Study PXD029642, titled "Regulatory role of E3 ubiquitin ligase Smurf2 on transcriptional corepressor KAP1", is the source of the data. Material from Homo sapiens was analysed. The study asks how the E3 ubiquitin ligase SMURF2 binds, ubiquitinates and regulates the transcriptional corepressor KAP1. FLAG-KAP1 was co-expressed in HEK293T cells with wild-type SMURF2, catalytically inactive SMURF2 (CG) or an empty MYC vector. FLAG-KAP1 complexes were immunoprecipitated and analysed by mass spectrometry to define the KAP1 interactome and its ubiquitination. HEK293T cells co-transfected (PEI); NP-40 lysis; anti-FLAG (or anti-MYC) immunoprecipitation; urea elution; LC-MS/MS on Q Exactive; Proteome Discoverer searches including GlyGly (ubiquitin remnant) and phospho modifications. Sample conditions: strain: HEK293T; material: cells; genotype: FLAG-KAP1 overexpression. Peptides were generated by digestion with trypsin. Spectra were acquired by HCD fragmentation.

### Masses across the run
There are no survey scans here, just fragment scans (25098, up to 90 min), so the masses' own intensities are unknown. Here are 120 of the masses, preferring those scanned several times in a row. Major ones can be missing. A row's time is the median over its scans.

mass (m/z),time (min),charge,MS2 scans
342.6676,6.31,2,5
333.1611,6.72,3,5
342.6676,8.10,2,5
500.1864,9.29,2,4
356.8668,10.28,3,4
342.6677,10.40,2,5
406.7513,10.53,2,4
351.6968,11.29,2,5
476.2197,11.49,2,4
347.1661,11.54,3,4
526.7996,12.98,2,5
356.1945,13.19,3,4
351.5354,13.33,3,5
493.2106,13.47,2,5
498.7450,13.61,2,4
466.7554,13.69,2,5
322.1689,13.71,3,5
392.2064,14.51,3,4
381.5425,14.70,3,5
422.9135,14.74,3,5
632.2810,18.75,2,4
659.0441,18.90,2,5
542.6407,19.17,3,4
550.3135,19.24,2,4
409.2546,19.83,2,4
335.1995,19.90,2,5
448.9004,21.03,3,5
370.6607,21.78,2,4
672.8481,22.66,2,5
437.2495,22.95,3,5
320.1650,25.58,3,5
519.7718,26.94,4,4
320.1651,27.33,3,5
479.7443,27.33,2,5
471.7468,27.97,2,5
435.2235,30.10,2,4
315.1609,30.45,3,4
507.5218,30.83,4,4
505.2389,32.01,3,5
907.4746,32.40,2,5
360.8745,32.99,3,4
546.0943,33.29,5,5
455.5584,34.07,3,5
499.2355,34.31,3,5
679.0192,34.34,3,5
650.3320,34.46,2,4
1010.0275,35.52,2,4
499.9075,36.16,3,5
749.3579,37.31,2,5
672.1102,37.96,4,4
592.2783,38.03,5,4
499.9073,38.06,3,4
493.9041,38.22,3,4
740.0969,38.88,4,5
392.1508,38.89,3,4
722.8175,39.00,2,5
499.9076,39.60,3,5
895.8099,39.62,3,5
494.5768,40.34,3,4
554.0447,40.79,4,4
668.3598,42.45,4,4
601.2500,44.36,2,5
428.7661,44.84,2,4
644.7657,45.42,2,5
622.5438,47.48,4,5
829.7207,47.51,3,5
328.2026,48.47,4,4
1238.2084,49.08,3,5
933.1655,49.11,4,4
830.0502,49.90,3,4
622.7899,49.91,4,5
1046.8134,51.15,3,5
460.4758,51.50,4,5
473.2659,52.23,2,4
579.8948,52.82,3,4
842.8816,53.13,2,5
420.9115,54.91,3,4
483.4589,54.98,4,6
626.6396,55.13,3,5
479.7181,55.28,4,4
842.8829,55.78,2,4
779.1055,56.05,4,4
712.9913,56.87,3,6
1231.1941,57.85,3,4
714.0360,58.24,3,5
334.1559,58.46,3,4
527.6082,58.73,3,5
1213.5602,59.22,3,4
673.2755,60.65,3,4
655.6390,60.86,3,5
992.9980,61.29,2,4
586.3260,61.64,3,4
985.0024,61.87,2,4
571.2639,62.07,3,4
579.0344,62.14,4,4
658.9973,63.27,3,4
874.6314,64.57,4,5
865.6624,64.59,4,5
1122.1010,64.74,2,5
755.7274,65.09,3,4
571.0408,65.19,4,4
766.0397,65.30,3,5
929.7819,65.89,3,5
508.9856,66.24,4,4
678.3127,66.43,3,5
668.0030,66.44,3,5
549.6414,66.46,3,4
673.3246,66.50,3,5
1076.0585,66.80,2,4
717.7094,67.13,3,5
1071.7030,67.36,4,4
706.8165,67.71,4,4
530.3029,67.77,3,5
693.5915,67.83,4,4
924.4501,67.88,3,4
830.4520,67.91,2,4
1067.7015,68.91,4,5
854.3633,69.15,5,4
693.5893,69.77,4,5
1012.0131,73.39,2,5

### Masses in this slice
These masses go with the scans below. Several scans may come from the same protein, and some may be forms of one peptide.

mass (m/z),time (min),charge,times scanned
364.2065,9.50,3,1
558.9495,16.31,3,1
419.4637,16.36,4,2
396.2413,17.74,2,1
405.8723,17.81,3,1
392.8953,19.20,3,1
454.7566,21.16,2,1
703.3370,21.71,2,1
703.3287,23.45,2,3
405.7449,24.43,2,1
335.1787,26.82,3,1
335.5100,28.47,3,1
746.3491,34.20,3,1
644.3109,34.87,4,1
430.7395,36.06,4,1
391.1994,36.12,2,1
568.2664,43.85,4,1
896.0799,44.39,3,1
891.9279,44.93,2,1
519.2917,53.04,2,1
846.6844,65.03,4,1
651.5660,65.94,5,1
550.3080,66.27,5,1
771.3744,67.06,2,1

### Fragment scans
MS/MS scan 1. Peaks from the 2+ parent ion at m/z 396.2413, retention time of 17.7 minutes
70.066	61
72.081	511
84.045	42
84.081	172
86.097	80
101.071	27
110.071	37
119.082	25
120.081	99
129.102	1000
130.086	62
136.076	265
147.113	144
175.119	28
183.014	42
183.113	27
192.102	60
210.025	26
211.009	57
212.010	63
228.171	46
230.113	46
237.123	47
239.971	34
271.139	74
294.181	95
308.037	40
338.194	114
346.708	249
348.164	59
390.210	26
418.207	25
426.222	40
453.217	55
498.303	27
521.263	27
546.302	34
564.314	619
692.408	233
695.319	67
Matches:
  VKGNVFK (firm, 98%)
From: Large ribosomal subunit protein eL19 (RPL19, P84098)
Peak assignments: {"y1 +K": 147.113, "y2 +F": 294.181, "y5 +GNV": 564.314, "y6 +K": 692.408, "y6^2+": 346.708, "b2 +VK": 228.171, "b5 +GNV": 498.303, "y1-18": 129.102, "y1-17": 130.086, "y6-17^2+": 338.194, "GNV internal": 271.139, "GNVF internal": 418.207, "immonium V": 72.081, "immonium K-17": 84.081, "immonium F": 120.081}

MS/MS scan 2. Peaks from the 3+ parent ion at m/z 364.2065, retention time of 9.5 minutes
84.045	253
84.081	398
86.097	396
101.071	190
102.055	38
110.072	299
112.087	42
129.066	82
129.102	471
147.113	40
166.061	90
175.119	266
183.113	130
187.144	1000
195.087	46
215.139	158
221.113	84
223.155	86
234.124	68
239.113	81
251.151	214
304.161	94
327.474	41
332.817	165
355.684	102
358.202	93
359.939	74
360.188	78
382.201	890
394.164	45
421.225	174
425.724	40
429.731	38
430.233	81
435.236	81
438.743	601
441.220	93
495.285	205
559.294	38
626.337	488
Matches:
  TLLHGKHER (good, 90%)
From: Zinc finger protein 614 (ZNF614, Q8N883)
Peak assignments: {"y1 +R": 175.119, "y2 +E": 304.161, "y3 +H": 441.220, "y3^2+": 221.113, "y5 +GK": 626.337, "y6^2+ +H": 382.201, "y7^2+ +L": 438.743, "y8^2+ +L": 495.285, "b2 +TL": 215.139, "y7-17^2+": 430.233, "a2": 187.144, "parent-18^3+": 358.202, "HG internal": 195.087, "LH-28 internal": 223.155, "LH internal": 251.151, "immonium E-18": 84.045, "immonium K-17": 84.081, "immonium L/I": 86.097, "immonium E": 102.055, "immonium H": 110.072, "immonium R-17": 112.087}

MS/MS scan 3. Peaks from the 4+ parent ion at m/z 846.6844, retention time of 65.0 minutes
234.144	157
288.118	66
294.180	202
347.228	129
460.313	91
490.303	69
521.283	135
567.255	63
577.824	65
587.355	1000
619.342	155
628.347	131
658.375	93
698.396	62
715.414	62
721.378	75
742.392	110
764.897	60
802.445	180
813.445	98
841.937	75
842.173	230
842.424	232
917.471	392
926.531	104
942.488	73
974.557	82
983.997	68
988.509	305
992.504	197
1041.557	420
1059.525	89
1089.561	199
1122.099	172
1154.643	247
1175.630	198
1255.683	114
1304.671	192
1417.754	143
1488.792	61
Matches:
  NLYRDVMVENYNHLVSLGYQTSKPDVLSK as its M+1 isotope (tentative, 60%)
From: Zinc finger protein 614 (ZNF614, Q8N883), if the peptide is right
Peak assignments: {"y2 +SK": 234.144, "y3 +L": 347.228, "y6 +PDV": 658.375, "y9 +TSK": 974.557, "b18^2+": 1059.525, "y12-18": 1304.671, "y13-18": 1417.754, "parent-18^4+": 841.937, "parent-17^4+": 842.173, "parent-17^4+ iso1": 842.424}

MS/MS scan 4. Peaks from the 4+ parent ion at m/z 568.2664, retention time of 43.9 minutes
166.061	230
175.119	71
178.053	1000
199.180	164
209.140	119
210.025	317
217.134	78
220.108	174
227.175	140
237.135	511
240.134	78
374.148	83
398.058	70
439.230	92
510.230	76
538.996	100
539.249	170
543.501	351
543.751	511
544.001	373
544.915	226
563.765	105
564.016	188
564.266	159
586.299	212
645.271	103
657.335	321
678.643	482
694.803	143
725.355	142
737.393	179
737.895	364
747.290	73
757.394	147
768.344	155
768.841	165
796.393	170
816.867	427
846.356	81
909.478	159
Matches: no reliable match

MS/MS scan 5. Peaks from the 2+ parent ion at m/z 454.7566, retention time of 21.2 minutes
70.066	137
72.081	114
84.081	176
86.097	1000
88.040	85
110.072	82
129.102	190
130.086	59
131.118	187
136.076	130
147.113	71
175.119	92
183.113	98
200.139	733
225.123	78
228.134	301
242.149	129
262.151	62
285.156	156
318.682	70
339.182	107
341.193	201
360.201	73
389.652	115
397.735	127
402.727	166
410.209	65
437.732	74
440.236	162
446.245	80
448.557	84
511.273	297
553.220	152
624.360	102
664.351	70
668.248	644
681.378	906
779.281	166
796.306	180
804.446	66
Matches:
  NLGLAHQR (firm, 99%)
From: Zinc finger protein 337 (ZNF337, Q9Y3M9)
Peak assignments: {"y1 +R": 175.119, "y3 +HQ": 440.236, "y4 +A": 511.273, "y5 +L": 624.360, "y6 +G": 681.378, "y6^2+": 341.193, "y7^2+ +L": 397.735, "b2 +NL": 228.134, "b3 +G": 285.156, "y6-17": 664.351, "a2": 200.139, "parent-17^2+": 446.245, "GLA internal": 242.149, "immonium L/I": 86.097, "immonium H": 110.072}

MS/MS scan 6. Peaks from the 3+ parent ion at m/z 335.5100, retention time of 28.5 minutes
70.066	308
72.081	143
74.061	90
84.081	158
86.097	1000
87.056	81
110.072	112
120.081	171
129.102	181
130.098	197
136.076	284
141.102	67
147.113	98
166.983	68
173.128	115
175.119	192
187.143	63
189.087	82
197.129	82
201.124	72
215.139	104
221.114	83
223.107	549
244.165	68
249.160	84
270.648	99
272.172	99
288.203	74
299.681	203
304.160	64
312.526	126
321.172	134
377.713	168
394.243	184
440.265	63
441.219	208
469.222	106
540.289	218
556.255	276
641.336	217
Matches:
  SYLTVHER (firm, 99%)
From: Zinc finger protein 337 (ZNF337, Q9Y3M9)
Peak assignments: {"y1 +R": 175.119, "y2 +E": 304.160, "y3 +H": 441.219, "y3^2+": 221.114, "y4 +V": 540.289, "y4^2+": 270.648, "y5 +T": 641.336, "y5^2+": 321.172, "y6^2+ +L": 377.713, "a2": 223.107, "TV-28 internal": 173.128, "LT-28 internal": 187.143, "LT-18 internal": 197.129, "TV internal": 201.124, "LT internal": 215.139, "immonium V": 72.081, "immonium T": 74.061, "immonium L/I": 86.097, "immonium H": 110.072, "immonium Y": 136.076}

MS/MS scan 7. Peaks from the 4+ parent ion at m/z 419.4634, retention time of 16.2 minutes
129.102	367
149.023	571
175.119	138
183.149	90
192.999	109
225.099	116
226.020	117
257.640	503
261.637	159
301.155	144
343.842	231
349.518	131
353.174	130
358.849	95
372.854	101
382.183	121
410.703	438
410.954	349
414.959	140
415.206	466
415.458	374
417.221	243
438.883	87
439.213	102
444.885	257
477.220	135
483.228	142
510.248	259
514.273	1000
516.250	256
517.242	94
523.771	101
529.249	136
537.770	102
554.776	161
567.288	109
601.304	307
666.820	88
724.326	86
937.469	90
Matches:
  KVDSHLQEHSPNQR (firm, 99%)
From: Zinc finger protein 614 (ZNF614, Q8N883)
Peak assignments: {"y1 +R": 175.119, "y3 +NQ": 417.221, "y4 +P": 514.273, "y4^2+": 257.640, "y5 +S": 601.304, "y5^2+": 301.155, "y9^2+": 554.776, "y11^2+ +SH": 666.820, "y11^3+": 444.885, "y12^3+ +D": 483.228, "y13^3+ +V": 516.250, "b5": 567.288, "b8 +LQE": 937.469, "b9^2+ +H": 537.770, "b9^3+": 358.849, "parent-18^4+": 414.959, "parent-17^4+": 415.206, "SH internal": 225.099, "parent-17^4+ iso1": 415.458}

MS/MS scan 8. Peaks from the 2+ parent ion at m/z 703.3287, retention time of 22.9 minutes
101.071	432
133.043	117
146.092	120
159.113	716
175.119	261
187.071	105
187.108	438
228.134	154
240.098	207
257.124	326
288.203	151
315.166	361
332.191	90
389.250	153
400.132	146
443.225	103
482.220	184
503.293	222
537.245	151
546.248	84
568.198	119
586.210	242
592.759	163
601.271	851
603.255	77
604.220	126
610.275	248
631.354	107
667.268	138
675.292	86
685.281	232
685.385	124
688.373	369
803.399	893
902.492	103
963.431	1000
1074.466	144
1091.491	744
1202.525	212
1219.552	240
Matches:
  SVQQC[Carbamidomethyl]N[Deamidated]GQNTLR (firm, 99%)
From: Zinc finger protein 614 (ZNF614, Q8N883)
Peak assignments: {"y1 +R": 175.119, "y2 +L": 288.203, "y3 +T": 389.250, "y4 +N": 503.293, "y5 +Q": 631.354, "y6 +G": 688.373, "y7 +N[Deamidated]": 803.399, "y8 +C[Carbamidomethyl]": 963.431, "y8^2+": 482.220, "y9 +Q": 1091.491, "y9^2+": 546.248, "y10 +Q": 1219.552, "y10^2+": 610.275, "b2 +SV": 187.108, "b3 +Q": 315.166, "b4 +Q": 443.225, "b5 +C[Carbamidomethyl]": 603.255, "y9-17": 1074.466, "y9-18^2+": 537.245, "y10-17": 1202.525, "y10-18^2+": 601.271, "a2": 159.113, "VQ internal": 228.134, "QQ internal": 257.124, "immonium Q": 101.071, "immonium C(cam)": 133.043}

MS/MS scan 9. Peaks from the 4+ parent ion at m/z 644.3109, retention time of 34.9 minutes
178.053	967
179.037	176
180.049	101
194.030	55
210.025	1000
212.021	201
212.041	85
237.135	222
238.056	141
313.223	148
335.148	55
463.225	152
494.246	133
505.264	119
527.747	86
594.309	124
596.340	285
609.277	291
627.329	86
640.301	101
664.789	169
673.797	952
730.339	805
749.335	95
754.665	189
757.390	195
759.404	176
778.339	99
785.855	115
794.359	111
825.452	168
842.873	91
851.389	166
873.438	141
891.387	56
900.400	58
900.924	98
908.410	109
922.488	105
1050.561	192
Matches:
  KLAPDAYNNQIEYEHRAPEC[Carbamidomethyl]R (firm, 99%)
From: Methylcytosine dioxygenase TET2 (TET2, Q6N021)
Peak assignments: {"y2 +C[Carbamidomethyl]R": 335.148, "y7^2+": 463.225, "y8^2+ +E": 527.747, "y9^2+ +Y": 609.277, "y10^2+ +E": 673.797, "y11^2+ +I": 730.339, "y12^2+ +Q": 794.359, "y13^2+ +N": 851.389, "y14^2+ +N": 908.410, "y18^3+": 754.665, "y19^3+ +A": 778.339, "b3 +KLA": 313.223, "b6 +PDA": 596.340, "b7 +Y": 759.404, "b8 +N": 873.438, "b9^2+ +N": 494.246, "y10-18^2+": 664.789, "y12-17^2+": 785.855, "y13-17^2+": 842.873}

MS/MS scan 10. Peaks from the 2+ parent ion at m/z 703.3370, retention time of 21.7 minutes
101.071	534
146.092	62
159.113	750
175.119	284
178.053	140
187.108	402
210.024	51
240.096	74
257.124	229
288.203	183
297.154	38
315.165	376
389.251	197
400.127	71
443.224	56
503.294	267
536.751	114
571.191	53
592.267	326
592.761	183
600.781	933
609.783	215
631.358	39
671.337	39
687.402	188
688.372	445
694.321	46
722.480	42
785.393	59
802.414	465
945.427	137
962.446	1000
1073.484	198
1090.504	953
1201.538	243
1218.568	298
Matches:
  SVQQC[Carbamidomethyl]NGQNTLR as its M+1 isotope (firm, 99%)
From: Zinc finger protein 614 (ZNF614, Q8N883)
Peak assignments: {"y1 +R": 175.119, "y2 +L": 288.203, "y3 +T": 389.251, "y4 +N": 503.294, "y6 +GQ": 688.372, "y7 +N": 802.414, "y8 +C[Carbamidomethyl]": 962.446, "y9 +Q": 1090.504, "y10 +Q": 1218.568, "y10^2+": 609.783, "b2 +SV": 187.108, "b3 +Q": 315.165, "b4 +Q": 443.224, "y7-17": 785.393, "y8-17": 945.427, "y9-17": 1073.484, "y9-18^2+": 536.751, "y10-17": 1201.538, "y10-18^2+": 600.781, "b3-18": 297.154, "a2": 159.113, "parent-17^2+": 694.321, "QQ internal": 257.124, "immonium Q": 101.071}

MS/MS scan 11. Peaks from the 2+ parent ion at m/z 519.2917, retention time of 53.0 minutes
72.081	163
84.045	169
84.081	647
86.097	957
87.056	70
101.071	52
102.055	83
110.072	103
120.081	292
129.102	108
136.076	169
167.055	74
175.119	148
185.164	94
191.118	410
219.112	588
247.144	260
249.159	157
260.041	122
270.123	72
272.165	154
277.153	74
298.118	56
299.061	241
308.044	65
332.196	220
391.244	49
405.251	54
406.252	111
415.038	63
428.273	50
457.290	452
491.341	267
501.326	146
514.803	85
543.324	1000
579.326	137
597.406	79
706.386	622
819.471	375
Matches:
  AFIYPSALR (firm, 98%)
From: Zinc finger protein 699 (ZNF699, Q32M78)
Peak assignments: {"y1 +R": 175.119, "y5": 543.324, "y5^2+": 272.165, "y6 +Y": 706.386, "y7 +I": 819.471, "b2 +AF": 219.112, "b3 +I": 332.196, "a2": 191.118, "IY-28 internal": 249.159, "IY internal": 277.153, "immonium L/I": 86.097, "immonium F": 120.081, "immonium Y": 136.076}

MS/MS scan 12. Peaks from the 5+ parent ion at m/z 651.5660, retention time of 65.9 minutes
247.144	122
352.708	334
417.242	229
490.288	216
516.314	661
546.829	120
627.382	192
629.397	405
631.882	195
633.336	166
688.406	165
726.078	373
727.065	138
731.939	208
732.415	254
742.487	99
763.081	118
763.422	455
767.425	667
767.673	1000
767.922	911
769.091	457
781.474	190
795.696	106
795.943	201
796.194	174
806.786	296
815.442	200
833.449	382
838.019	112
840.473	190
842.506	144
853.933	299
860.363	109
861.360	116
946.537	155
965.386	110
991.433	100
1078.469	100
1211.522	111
Matches:
  ALYREVTLENYSHLVSLGILHSKPELIR as its M+3 isotope (good, 85%)
  ALYREVTLEN[Deamidated]YSHLVSLGILHSKPELIR as its M+2 isotope (speculative, 5%)
From: Zinc finger protein 337 (ZNF337, Q9Y3M9)
Peak assignments for the leading candidate: {"y5": 627.382, "y7 +SK": 842.506, "y8^2+ +H": 490.288, "y9^2+ +L": 546.829, "y11^2+ +GI": 631.882, "y13^2+ +SL": 731.939, "y14^2+ +V": 781.474, "y15^2+ +L": 838.019, "y19^3+": 726.078, "y20^3+ +E": 769.091, "y21^3+ +L": 806.786, "y22^3+ +T": 840.473, "b5": 633.336, "b7 +VT": 833.449, "b8 +L": 946.537, "b7-18": 815.442}

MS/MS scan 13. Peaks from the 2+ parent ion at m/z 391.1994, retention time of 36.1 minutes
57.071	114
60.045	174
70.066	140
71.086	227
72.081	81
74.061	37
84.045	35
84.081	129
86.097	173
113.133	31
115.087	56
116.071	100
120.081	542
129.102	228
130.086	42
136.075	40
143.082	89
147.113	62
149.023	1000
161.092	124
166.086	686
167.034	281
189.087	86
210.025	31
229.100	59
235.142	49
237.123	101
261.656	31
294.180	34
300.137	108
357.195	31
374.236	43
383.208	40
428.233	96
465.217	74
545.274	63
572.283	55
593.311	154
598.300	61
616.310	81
Matches:
  STKPMAF (good, 90%)
From: Zinc finger protein 337 (ZNF337, Q9Y3M9)
Peak assignments: {"y1 +F": 166.086, "y2 +A": 237.123, "y4 +PM": 465.217, "y5 +K": 593.311, "b2 +ST": 189.087, "b5 +KPM": 545.274, "b6 +A": 616.310, "b6-18": 598.300, "a1": 60.045, "a2": 161.092, "PM internal": 229.100, "PMA internal": 300.137, "KPM internal": 357.195, "KPMA internal": 428.233, "immonium P": 70.066, "immonium T": 74.061, "immonium K-17": 84.081, "immonium F": 120.081}

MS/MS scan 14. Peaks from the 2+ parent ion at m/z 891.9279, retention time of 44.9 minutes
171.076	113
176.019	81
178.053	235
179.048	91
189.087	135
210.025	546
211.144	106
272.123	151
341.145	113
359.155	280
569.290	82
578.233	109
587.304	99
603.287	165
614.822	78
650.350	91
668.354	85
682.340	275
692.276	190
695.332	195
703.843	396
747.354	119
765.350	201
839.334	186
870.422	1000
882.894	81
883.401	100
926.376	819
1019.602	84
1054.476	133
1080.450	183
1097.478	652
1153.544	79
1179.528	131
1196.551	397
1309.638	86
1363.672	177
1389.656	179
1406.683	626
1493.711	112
Matches:
  TSTSPIVK[Carbamyl]SFNRNEC[Carbamidomethyl] (good, 90%)
Peak assignments: {"y1 +C[Carbamidomethyl]": 179.048, "y4 +RNE": 578.233, "y5 +N": 692.276, "y6 +F": 839.334, "y7 +S": 926.376, "y8 +K[Carbamyl]": 1097.478, "y9 +V": 1196.551, "y10 +I": 1309.638, "y11 +P": 1406.683, "y11^2+": 703.843, "y12 +S": 1493.711, "y12^2+": 747.354, "b2 +TS": 189.087, "b6": 587.304, "y8-17": 1080.450, "y9-17": 1179.528, "y11-17": 1389.656, "y11-17^2+": 695.332, "b2-18": 171.076, "b3-18": 272.123, "b4-18": 359.155, "b6-18": 569.290, "b7-18": 668.354, "parent-17^2+": 883.401, "PI internal": 211.144}

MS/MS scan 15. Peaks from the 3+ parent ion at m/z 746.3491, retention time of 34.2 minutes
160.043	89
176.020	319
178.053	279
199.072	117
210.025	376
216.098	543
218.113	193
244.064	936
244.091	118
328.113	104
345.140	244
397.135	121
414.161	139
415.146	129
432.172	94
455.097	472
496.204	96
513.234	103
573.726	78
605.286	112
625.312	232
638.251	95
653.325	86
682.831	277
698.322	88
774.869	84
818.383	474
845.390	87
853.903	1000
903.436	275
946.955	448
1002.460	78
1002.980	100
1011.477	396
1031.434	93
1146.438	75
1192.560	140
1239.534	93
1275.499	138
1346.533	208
Matches:
  TNESVASQDIC[Carbamidomethyl]GEKISNEQK (good, 90%)
From: Zinc finger protein 699 (ZNF699, Q32M78)
Peak assignments: {"y5": 605.286, "y10": 1192.560, "y11^2+ +I": 653.325, "y13^2+ +QD": 774.869, "y14^2+ +S": 818.383, "y15^2+ +A": 853.903, "y16^2+ +V": 903.436, "y17^2+ +S": 946.955, "y18^2+ +E": 1011.477, "b2 +TN": 216.098, "b3 +E": 345.140, "b4 +S": 432.172, "y15-17^2+": 845.390, "y18-18^2+": 1002.460, "b2-17": 199.072, "b3-17": 328.113, "b4-18": 414.161, "b4-17": 415.146, "b5-18": 513.234, "NE internal": 244.091}

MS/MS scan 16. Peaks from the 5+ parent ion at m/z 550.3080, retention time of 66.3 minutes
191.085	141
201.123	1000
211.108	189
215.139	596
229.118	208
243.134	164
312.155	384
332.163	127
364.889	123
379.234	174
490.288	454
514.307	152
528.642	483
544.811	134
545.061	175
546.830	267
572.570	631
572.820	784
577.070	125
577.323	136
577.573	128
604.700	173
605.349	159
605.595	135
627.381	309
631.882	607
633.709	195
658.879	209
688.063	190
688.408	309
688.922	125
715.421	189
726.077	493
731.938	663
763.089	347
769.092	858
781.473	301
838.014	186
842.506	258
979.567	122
Matches:
  EVTLENYSHLVSLGILHSKPELIR (firm, 99%)
From: Zinc finger protein 337 (ZNF337, Q9Y3M9)
Peak assignments: {"y5": 627.381, "y7 +SK": 842.506, "y8 +H": 979.567, "y8^2+": 490.288, "y9^2+ +L": 546.830, "y9^3+": 364.889, "y11^2+ +GI": 631.882, "y13^2+ +SL": 731.938, "y14^2+ +V": 781.473, "y15^2+ +L": 838.014, "y16^3+ +H": 604.700, "y17^3+ +S": 633.709, "y18^3+ +Y": 688.063, "y19^3+ +N": 726.077, "y20^3+ +E": 769.092, "b2 +EV": 229.118, "b2-18": 211.108, "b3-18": 312.155, "a2": 201.123, "TL internal": 215.139, "LE internal": 243.134}

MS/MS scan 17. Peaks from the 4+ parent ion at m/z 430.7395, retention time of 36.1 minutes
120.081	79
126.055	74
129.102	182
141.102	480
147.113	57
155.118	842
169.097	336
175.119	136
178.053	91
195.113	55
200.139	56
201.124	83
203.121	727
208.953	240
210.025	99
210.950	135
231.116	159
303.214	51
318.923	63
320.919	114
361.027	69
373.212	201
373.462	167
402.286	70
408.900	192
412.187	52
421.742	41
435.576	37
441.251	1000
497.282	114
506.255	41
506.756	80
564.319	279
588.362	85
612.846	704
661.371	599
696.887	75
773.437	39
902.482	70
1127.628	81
Matches:
  VMPAPPPKENAWVKR (firm, 99%)
From: Eukaryotic translation initiation factor 4B (EIF4B, P23588)
Peak assignments: {"y1 +R": 175.119, "y2 +K": 303.214, "y3 +V": 402.286, "y4 +W": 588.362, "y6 +NA": 773.437, "y7 +E": 902.482, "y9 +PK": 1127.628, "y9^2+": 564.319, "y10^2+ +P": 612.846, "y10^3+": 408.900, "y11^2+ +P": 661.371, "y11^3+": 441.251, "y12^2+ +A": 696.887, "y13^3+ +P": 497.282, "y13^4+": 373.212, "b2 +VM": 231.116, "a2": 203.121, "PA-28 internal": 141.102, "PA internal": 169.097, "PP internal": 195.113, "y13^4+ iso1": 373.462}

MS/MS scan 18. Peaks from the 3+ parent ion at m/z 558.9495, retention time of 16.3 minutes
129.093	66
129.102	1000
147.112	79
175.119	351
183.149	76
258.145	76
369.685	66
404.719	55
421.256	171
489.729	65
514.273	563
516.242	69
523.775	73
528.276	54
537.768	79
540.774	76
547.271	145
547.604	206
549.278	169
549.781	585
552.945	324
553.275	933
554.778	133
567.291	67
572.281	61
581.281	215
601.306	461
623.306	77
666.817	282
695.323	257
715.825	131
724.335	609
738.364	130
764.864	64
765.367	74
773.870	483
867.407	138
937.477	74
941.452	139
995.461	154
Same neutral mass as scan 7, in a different charge state and at about the same time. Recurring here: scan 7's b5, b8, b9^2+, y1, y4, y5, y9^2+ and y11^2+.
Matches:
  KVDSHLQEHSPNQR (firm, 99%)
From: Zinc finger protein 614 (ZNF614, Q8N883)
Peak assignments: {"y1 +R": 175.119, "y4 +PNQ": 514.273, "y5 +S": 601.306, "y6 +H": 738.364, "y6^2+": 369.685, "y7 +E": 867.407, "y8 +Q": 995.461, "y9^2+ +L": 554.778, "y10^2+ +H": 623.306, "y11^2+ +S": 666.817, "y12^2+ +D": 724.335, "y13^2+ +V": 773.870, "b5": 567.291, "b7^2+ +LQ": 404.719, "b8 +E": 937.477, "b9^2+ +H": 537.768, "b10^2+ +S": 581.281, "y12-17^2+": 715.825, "y13-18^2+": 764.864, "b5-18": 549.278, "b10-18^2+": 572.281, "parent-18^3+": 552.945, "parent-17^3+": 553.275, "y13-18^2+ iso1": 765.367}

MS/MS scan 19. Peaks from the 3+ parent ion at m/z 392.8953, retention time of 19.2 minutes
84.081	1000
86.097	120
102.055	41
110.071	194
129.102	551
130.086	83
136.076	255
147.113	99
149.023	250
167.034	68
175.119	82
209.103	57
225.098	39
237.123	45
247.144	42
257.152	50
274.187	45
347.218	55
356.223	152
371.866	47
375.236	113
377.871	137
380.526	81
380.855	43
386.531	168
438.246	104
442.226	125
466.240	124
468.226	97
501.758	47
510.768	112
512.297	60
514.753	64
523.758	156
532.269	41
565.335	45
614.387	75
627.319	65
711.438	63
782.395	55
Matches:
  [Acetyl]-SKAHPPELKK (good, 90%)
From: Putative small nuclear ribonucleoprotein G-like protein 15 (SNRPGP15, A8MWD9) (or a close relative)
Peak assignments: {"y1 +K": 147.113, "y5": 614.387, "y6 +P": 711.438, "y6^2+": 356.223, "b4": 466.240, "y1-18": 129.102, "y1-17": 130.086, "y6-18^2+": 347.218, "a1": 102.055, "a4": 438.246, "immonium K-17": 84.081, "immonium L/I": 86.097, "immonium H": 110.071}

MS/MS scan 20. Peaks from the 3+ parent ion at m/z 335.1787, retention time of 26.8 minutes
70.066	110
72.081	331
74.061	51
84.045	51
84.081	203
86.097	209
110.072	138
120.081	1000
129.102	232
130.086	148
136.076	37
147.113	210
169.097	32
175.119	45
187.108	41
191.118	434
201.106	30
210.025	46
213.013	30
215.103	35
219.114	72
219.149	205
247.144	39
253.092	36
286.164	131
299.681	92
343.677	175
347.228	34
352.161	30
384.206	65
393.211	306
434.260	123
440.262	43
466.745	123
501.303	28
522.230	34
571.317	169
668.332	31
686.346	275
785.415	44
Matches:
  AFVDHSSLK (firm, 99%)
From: Zinc finger protein 699 (ZNF699, Q32M78)
Peak assignments: {"y1 +K": 147.113, "y1^2+": 74.061, "y3 +SL": 347.228, "y4 +S": 434.260, "y5 +H": 571.317, "y5^2+": 286.164, "y6 +D": 686.346, "y6^2+": 343.677, "y7 +V": 785.415, "y7^2+": 393.211, "y8^2+ +F": 466.745, "b2 +AF": 219.114, "y1-18": 129.102, "y1-17": 130.086, "y6-18": 668.332, "y7-18^2+": 384.206, "a2": 191.118, "VD-28 internal": 187.108, "VD internal": 215.103, "FV-28 internal": 219.149, "FV internal": 247.144, "DH internal": 253.092, "VDH internal": 352.161, "immonium V": 72.081, "immonium K-17": 84.081, "immonium L/I": 86.097, "immonium H": 110.072, "immonium F": 120.081}

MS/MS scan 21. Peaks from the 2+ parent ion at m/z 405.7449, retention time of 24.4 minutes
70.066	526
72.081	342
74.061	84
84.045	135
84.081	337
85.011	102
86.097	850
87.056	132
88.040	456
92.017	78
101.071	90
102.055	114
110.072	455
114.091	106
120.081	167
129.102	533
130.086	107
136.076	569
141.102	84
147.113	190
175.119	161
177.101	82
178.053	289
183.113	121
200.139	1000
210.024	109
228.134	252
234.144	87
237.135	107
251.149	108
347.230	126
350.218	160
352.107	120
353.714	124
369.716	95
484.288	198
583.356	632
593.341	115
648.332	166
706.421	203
Matches:
  NIVHLSK (firm, 99%)
From: Zinc finger protein 614 (ZNF614, Q8N883)
Peak assignments: {"y1 +K": 147.113, "y2 +S": 234.144, "y3 +L": 347.230, "y4 +H": 484.288, "y5 +V": 583.356, "b2 +NI": 228.134, "y1-18": 129.102, "y1-17": 130.086, "a1": 87.056, "a2": 200.139, "VH internal": 237.135, "HL internal": 251.149, "IVH internal": 350.218, "immonium V": 72.081, "immonium K-17": 84.081, "immonium L/I": 86.097, "immonium H": 110.072}

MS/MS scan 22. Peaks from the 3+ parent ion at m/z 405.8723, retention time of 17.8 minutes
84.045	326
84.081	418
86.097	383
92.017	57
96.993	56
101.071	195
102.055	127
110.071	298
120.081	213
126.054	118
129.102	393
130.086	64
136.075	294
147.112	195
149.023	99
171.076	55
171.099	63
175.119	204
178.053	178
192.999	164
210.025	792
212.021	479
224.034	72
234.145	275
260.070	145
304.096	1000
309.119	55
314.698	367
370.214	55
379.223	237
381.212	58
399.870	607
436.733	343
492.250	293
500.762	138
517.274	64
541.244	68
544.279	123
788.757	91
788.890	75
Matches: unknown

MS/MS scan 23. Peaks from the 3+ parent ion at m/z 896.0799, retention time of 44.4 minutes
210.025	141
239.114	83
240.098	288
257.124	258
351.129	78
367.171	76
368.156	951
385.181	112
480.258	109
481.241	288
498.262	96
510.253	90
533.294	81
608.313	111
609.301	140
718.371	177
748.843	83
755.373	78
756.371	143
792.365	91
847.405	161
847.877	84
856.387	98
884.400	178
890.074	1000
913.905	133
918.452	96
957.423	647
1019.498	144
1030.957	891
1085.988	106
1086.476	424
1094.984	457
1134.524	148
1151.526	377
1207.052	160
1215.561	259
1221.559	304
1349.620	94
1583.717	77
Matches:
  QQQLQFSDQSFQSDTAEGQEKEK (firm, 99%)
From: Zinc finger protein 337 (ZNF337, Q9Y3M9)
Peak assignments: {"y4": 533.294, "y6 +GQ": 718.371, "y7 +E": 847.405, "y8 +A": 918.452, "y9 +T": 1019.498, "y9^2+": 510.253, "y10 +D": 1134.524, "y11 +S": 1221.559, "y12 +Q": 1349.620, "y13^2+ +F": 748.843, "y14 +S": 1583.717, "y14^2+": 792.365, "y15^2+ +Q": 856.387, "y16^2+ +D": 913.905, "y17^2+ +S": 957.423, "y18^2+ +F": 1030.957, "y19^2+ +Q": 1094.984, "y20^2+ +L": 1151.526, "y21^2+ +Q": 1215.561, "b2 +QQ": 257.124, "b3 +Q": 385.181, "b4 +L": 498.262, "y15-17^2+": 847.877, "y19-18^2+": 1085.988, "y21-17^2+": 1207.052, "b2-18": 239.114, "b2-17": 240.098, "b3-18": 367.171, "b3-17": 368.156, "b4-18": 480.258, "b4-17": 481.241, "b5-18": 608.313, "b5-17": 609.301, "b6-18": 755.373, "b6-17": 756.371, "b9-17": 1086.476, "parent-18^3+": 890.074}

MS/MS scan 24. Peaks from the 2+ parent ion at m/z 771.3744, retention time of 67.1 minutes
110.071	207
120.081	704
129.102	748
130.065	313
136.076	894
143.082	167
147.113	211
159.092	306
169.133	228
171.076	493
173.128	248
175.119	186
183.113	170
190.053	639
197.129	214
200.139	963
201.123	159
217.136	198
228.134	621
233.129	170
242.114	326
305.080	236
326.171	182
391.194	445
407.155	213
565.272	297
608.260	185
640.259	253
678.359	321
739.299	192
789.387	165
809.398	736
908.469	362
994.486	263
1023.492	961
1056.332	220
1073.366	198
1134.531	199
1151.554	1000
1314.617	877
Matches:
  NLYQDVMLENFR (firm, 99%)
From: Zinc finger protein 234 (ZNF234, Q14588) (or a close relative)
Peak assignments: {"y1 +R": 175.119, "y4 +ENF": 565.272, "y5 +L": 678.359, "y6 +M": 809.398, "y7 +V": 908.469, "y8 +D": 1023.492, "y9 +Q": 1151.554, "y10 +Y": 1314.617, "b2 +NL": 228.134, "b3 +Y": 391.194, "y9-17": 1134.531, "a2": 200.139, "YQD internal": 407.155, "immonium F": 120.081, "immonium Y": 136.076}

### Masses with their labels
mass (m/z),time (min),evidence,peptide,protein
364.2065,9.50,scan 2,TLLHGKHER,ZNF614
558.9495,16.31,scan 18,KVDSHLQEHSPNQR,ZNF614
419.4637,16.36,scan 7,KVDSHLQEHSPNQR,ZNF614
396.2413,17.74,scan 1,VKGNVFK,RPL19
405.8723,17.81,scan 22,no label,-
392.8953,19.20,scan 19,[Acetyl]-SKAHPPELKK,SNRPGP15 (or a close relative)
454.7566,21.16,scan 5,NLGLAHQR,ZNF337
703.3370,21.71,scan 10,SVQQC[Carbamidomethyl]NGQNTLR as its M+1 isotope,ZNF614
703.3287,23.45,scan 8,SVQQC[Carbamidomethyl]N[Deamidated]GQNTLR,ZNF614
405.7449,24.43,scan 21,NIVHLSK,ZNF614
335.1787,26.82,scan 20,AFVDHSSLK,ZNF699
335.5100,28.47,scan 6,SYLTVHER,ZNF337
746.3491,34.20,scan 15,TNESVASQDIC[Carbamidomethyl]GEKISNEQK,ZNF699
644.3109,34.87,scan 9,KLAPDAYNNQIEYEHRAPEC[Carbamidomethyl]R,TET2
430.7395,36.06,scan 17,VMPAPPPKENAWVKR,EIF4B
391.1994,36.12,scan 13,STKPMAF,ZNF337
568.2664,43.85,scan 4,no label,-
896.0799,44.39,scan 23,QQQLQFSDQSFQSDTAEGQEKEK,ZNF337
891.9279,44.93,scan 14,TSTSPIVK[Carbamyl]SFNRNEC[Carbamidomethyl],-
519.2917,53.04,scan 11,AFIYPSALR,ZNF699
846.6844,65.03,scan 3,NLYRDVMVENYNHLVSLGYQTSKPDVLSK as its M+1 isotope (uncertain),"ZNF614, if the peptide is right"
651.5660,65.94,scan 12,ALYREVTLENYSHLVSLGILHSKPELIR as its M+3 isotope,ZNF337
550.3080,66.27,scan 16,EVTLENYSHLVSLGILHSKPELIR,ZNF337
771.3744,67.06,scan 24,NLYQDVMLENFR,ZNF234 (or a close relative)

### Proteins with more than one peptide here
- Scans 2, 7, 8, 10, 18 and 21: 4 peptides of Zinc finger protein 614 (ZNF614, Q8N883). These scans cover residues 83-96, 100-118 and 164-172 of its 585 residues. Scan 3 may belong here too.
- Scans 5, 6, 12, 13, 16 and 23: 6 peptides of Zinc finger protein 337 (ZNF337, Q9Y3M9). These scans cover residues 35-62, 95-132 and 277-284 of its 751 residues.
- Scans 11, 15 and 20: 3 peptides of Zinc finger protein 699 (ZNF699, Q32M78). These scans cover residues 103-122, 203-211 and 539-547 of its 642 residues.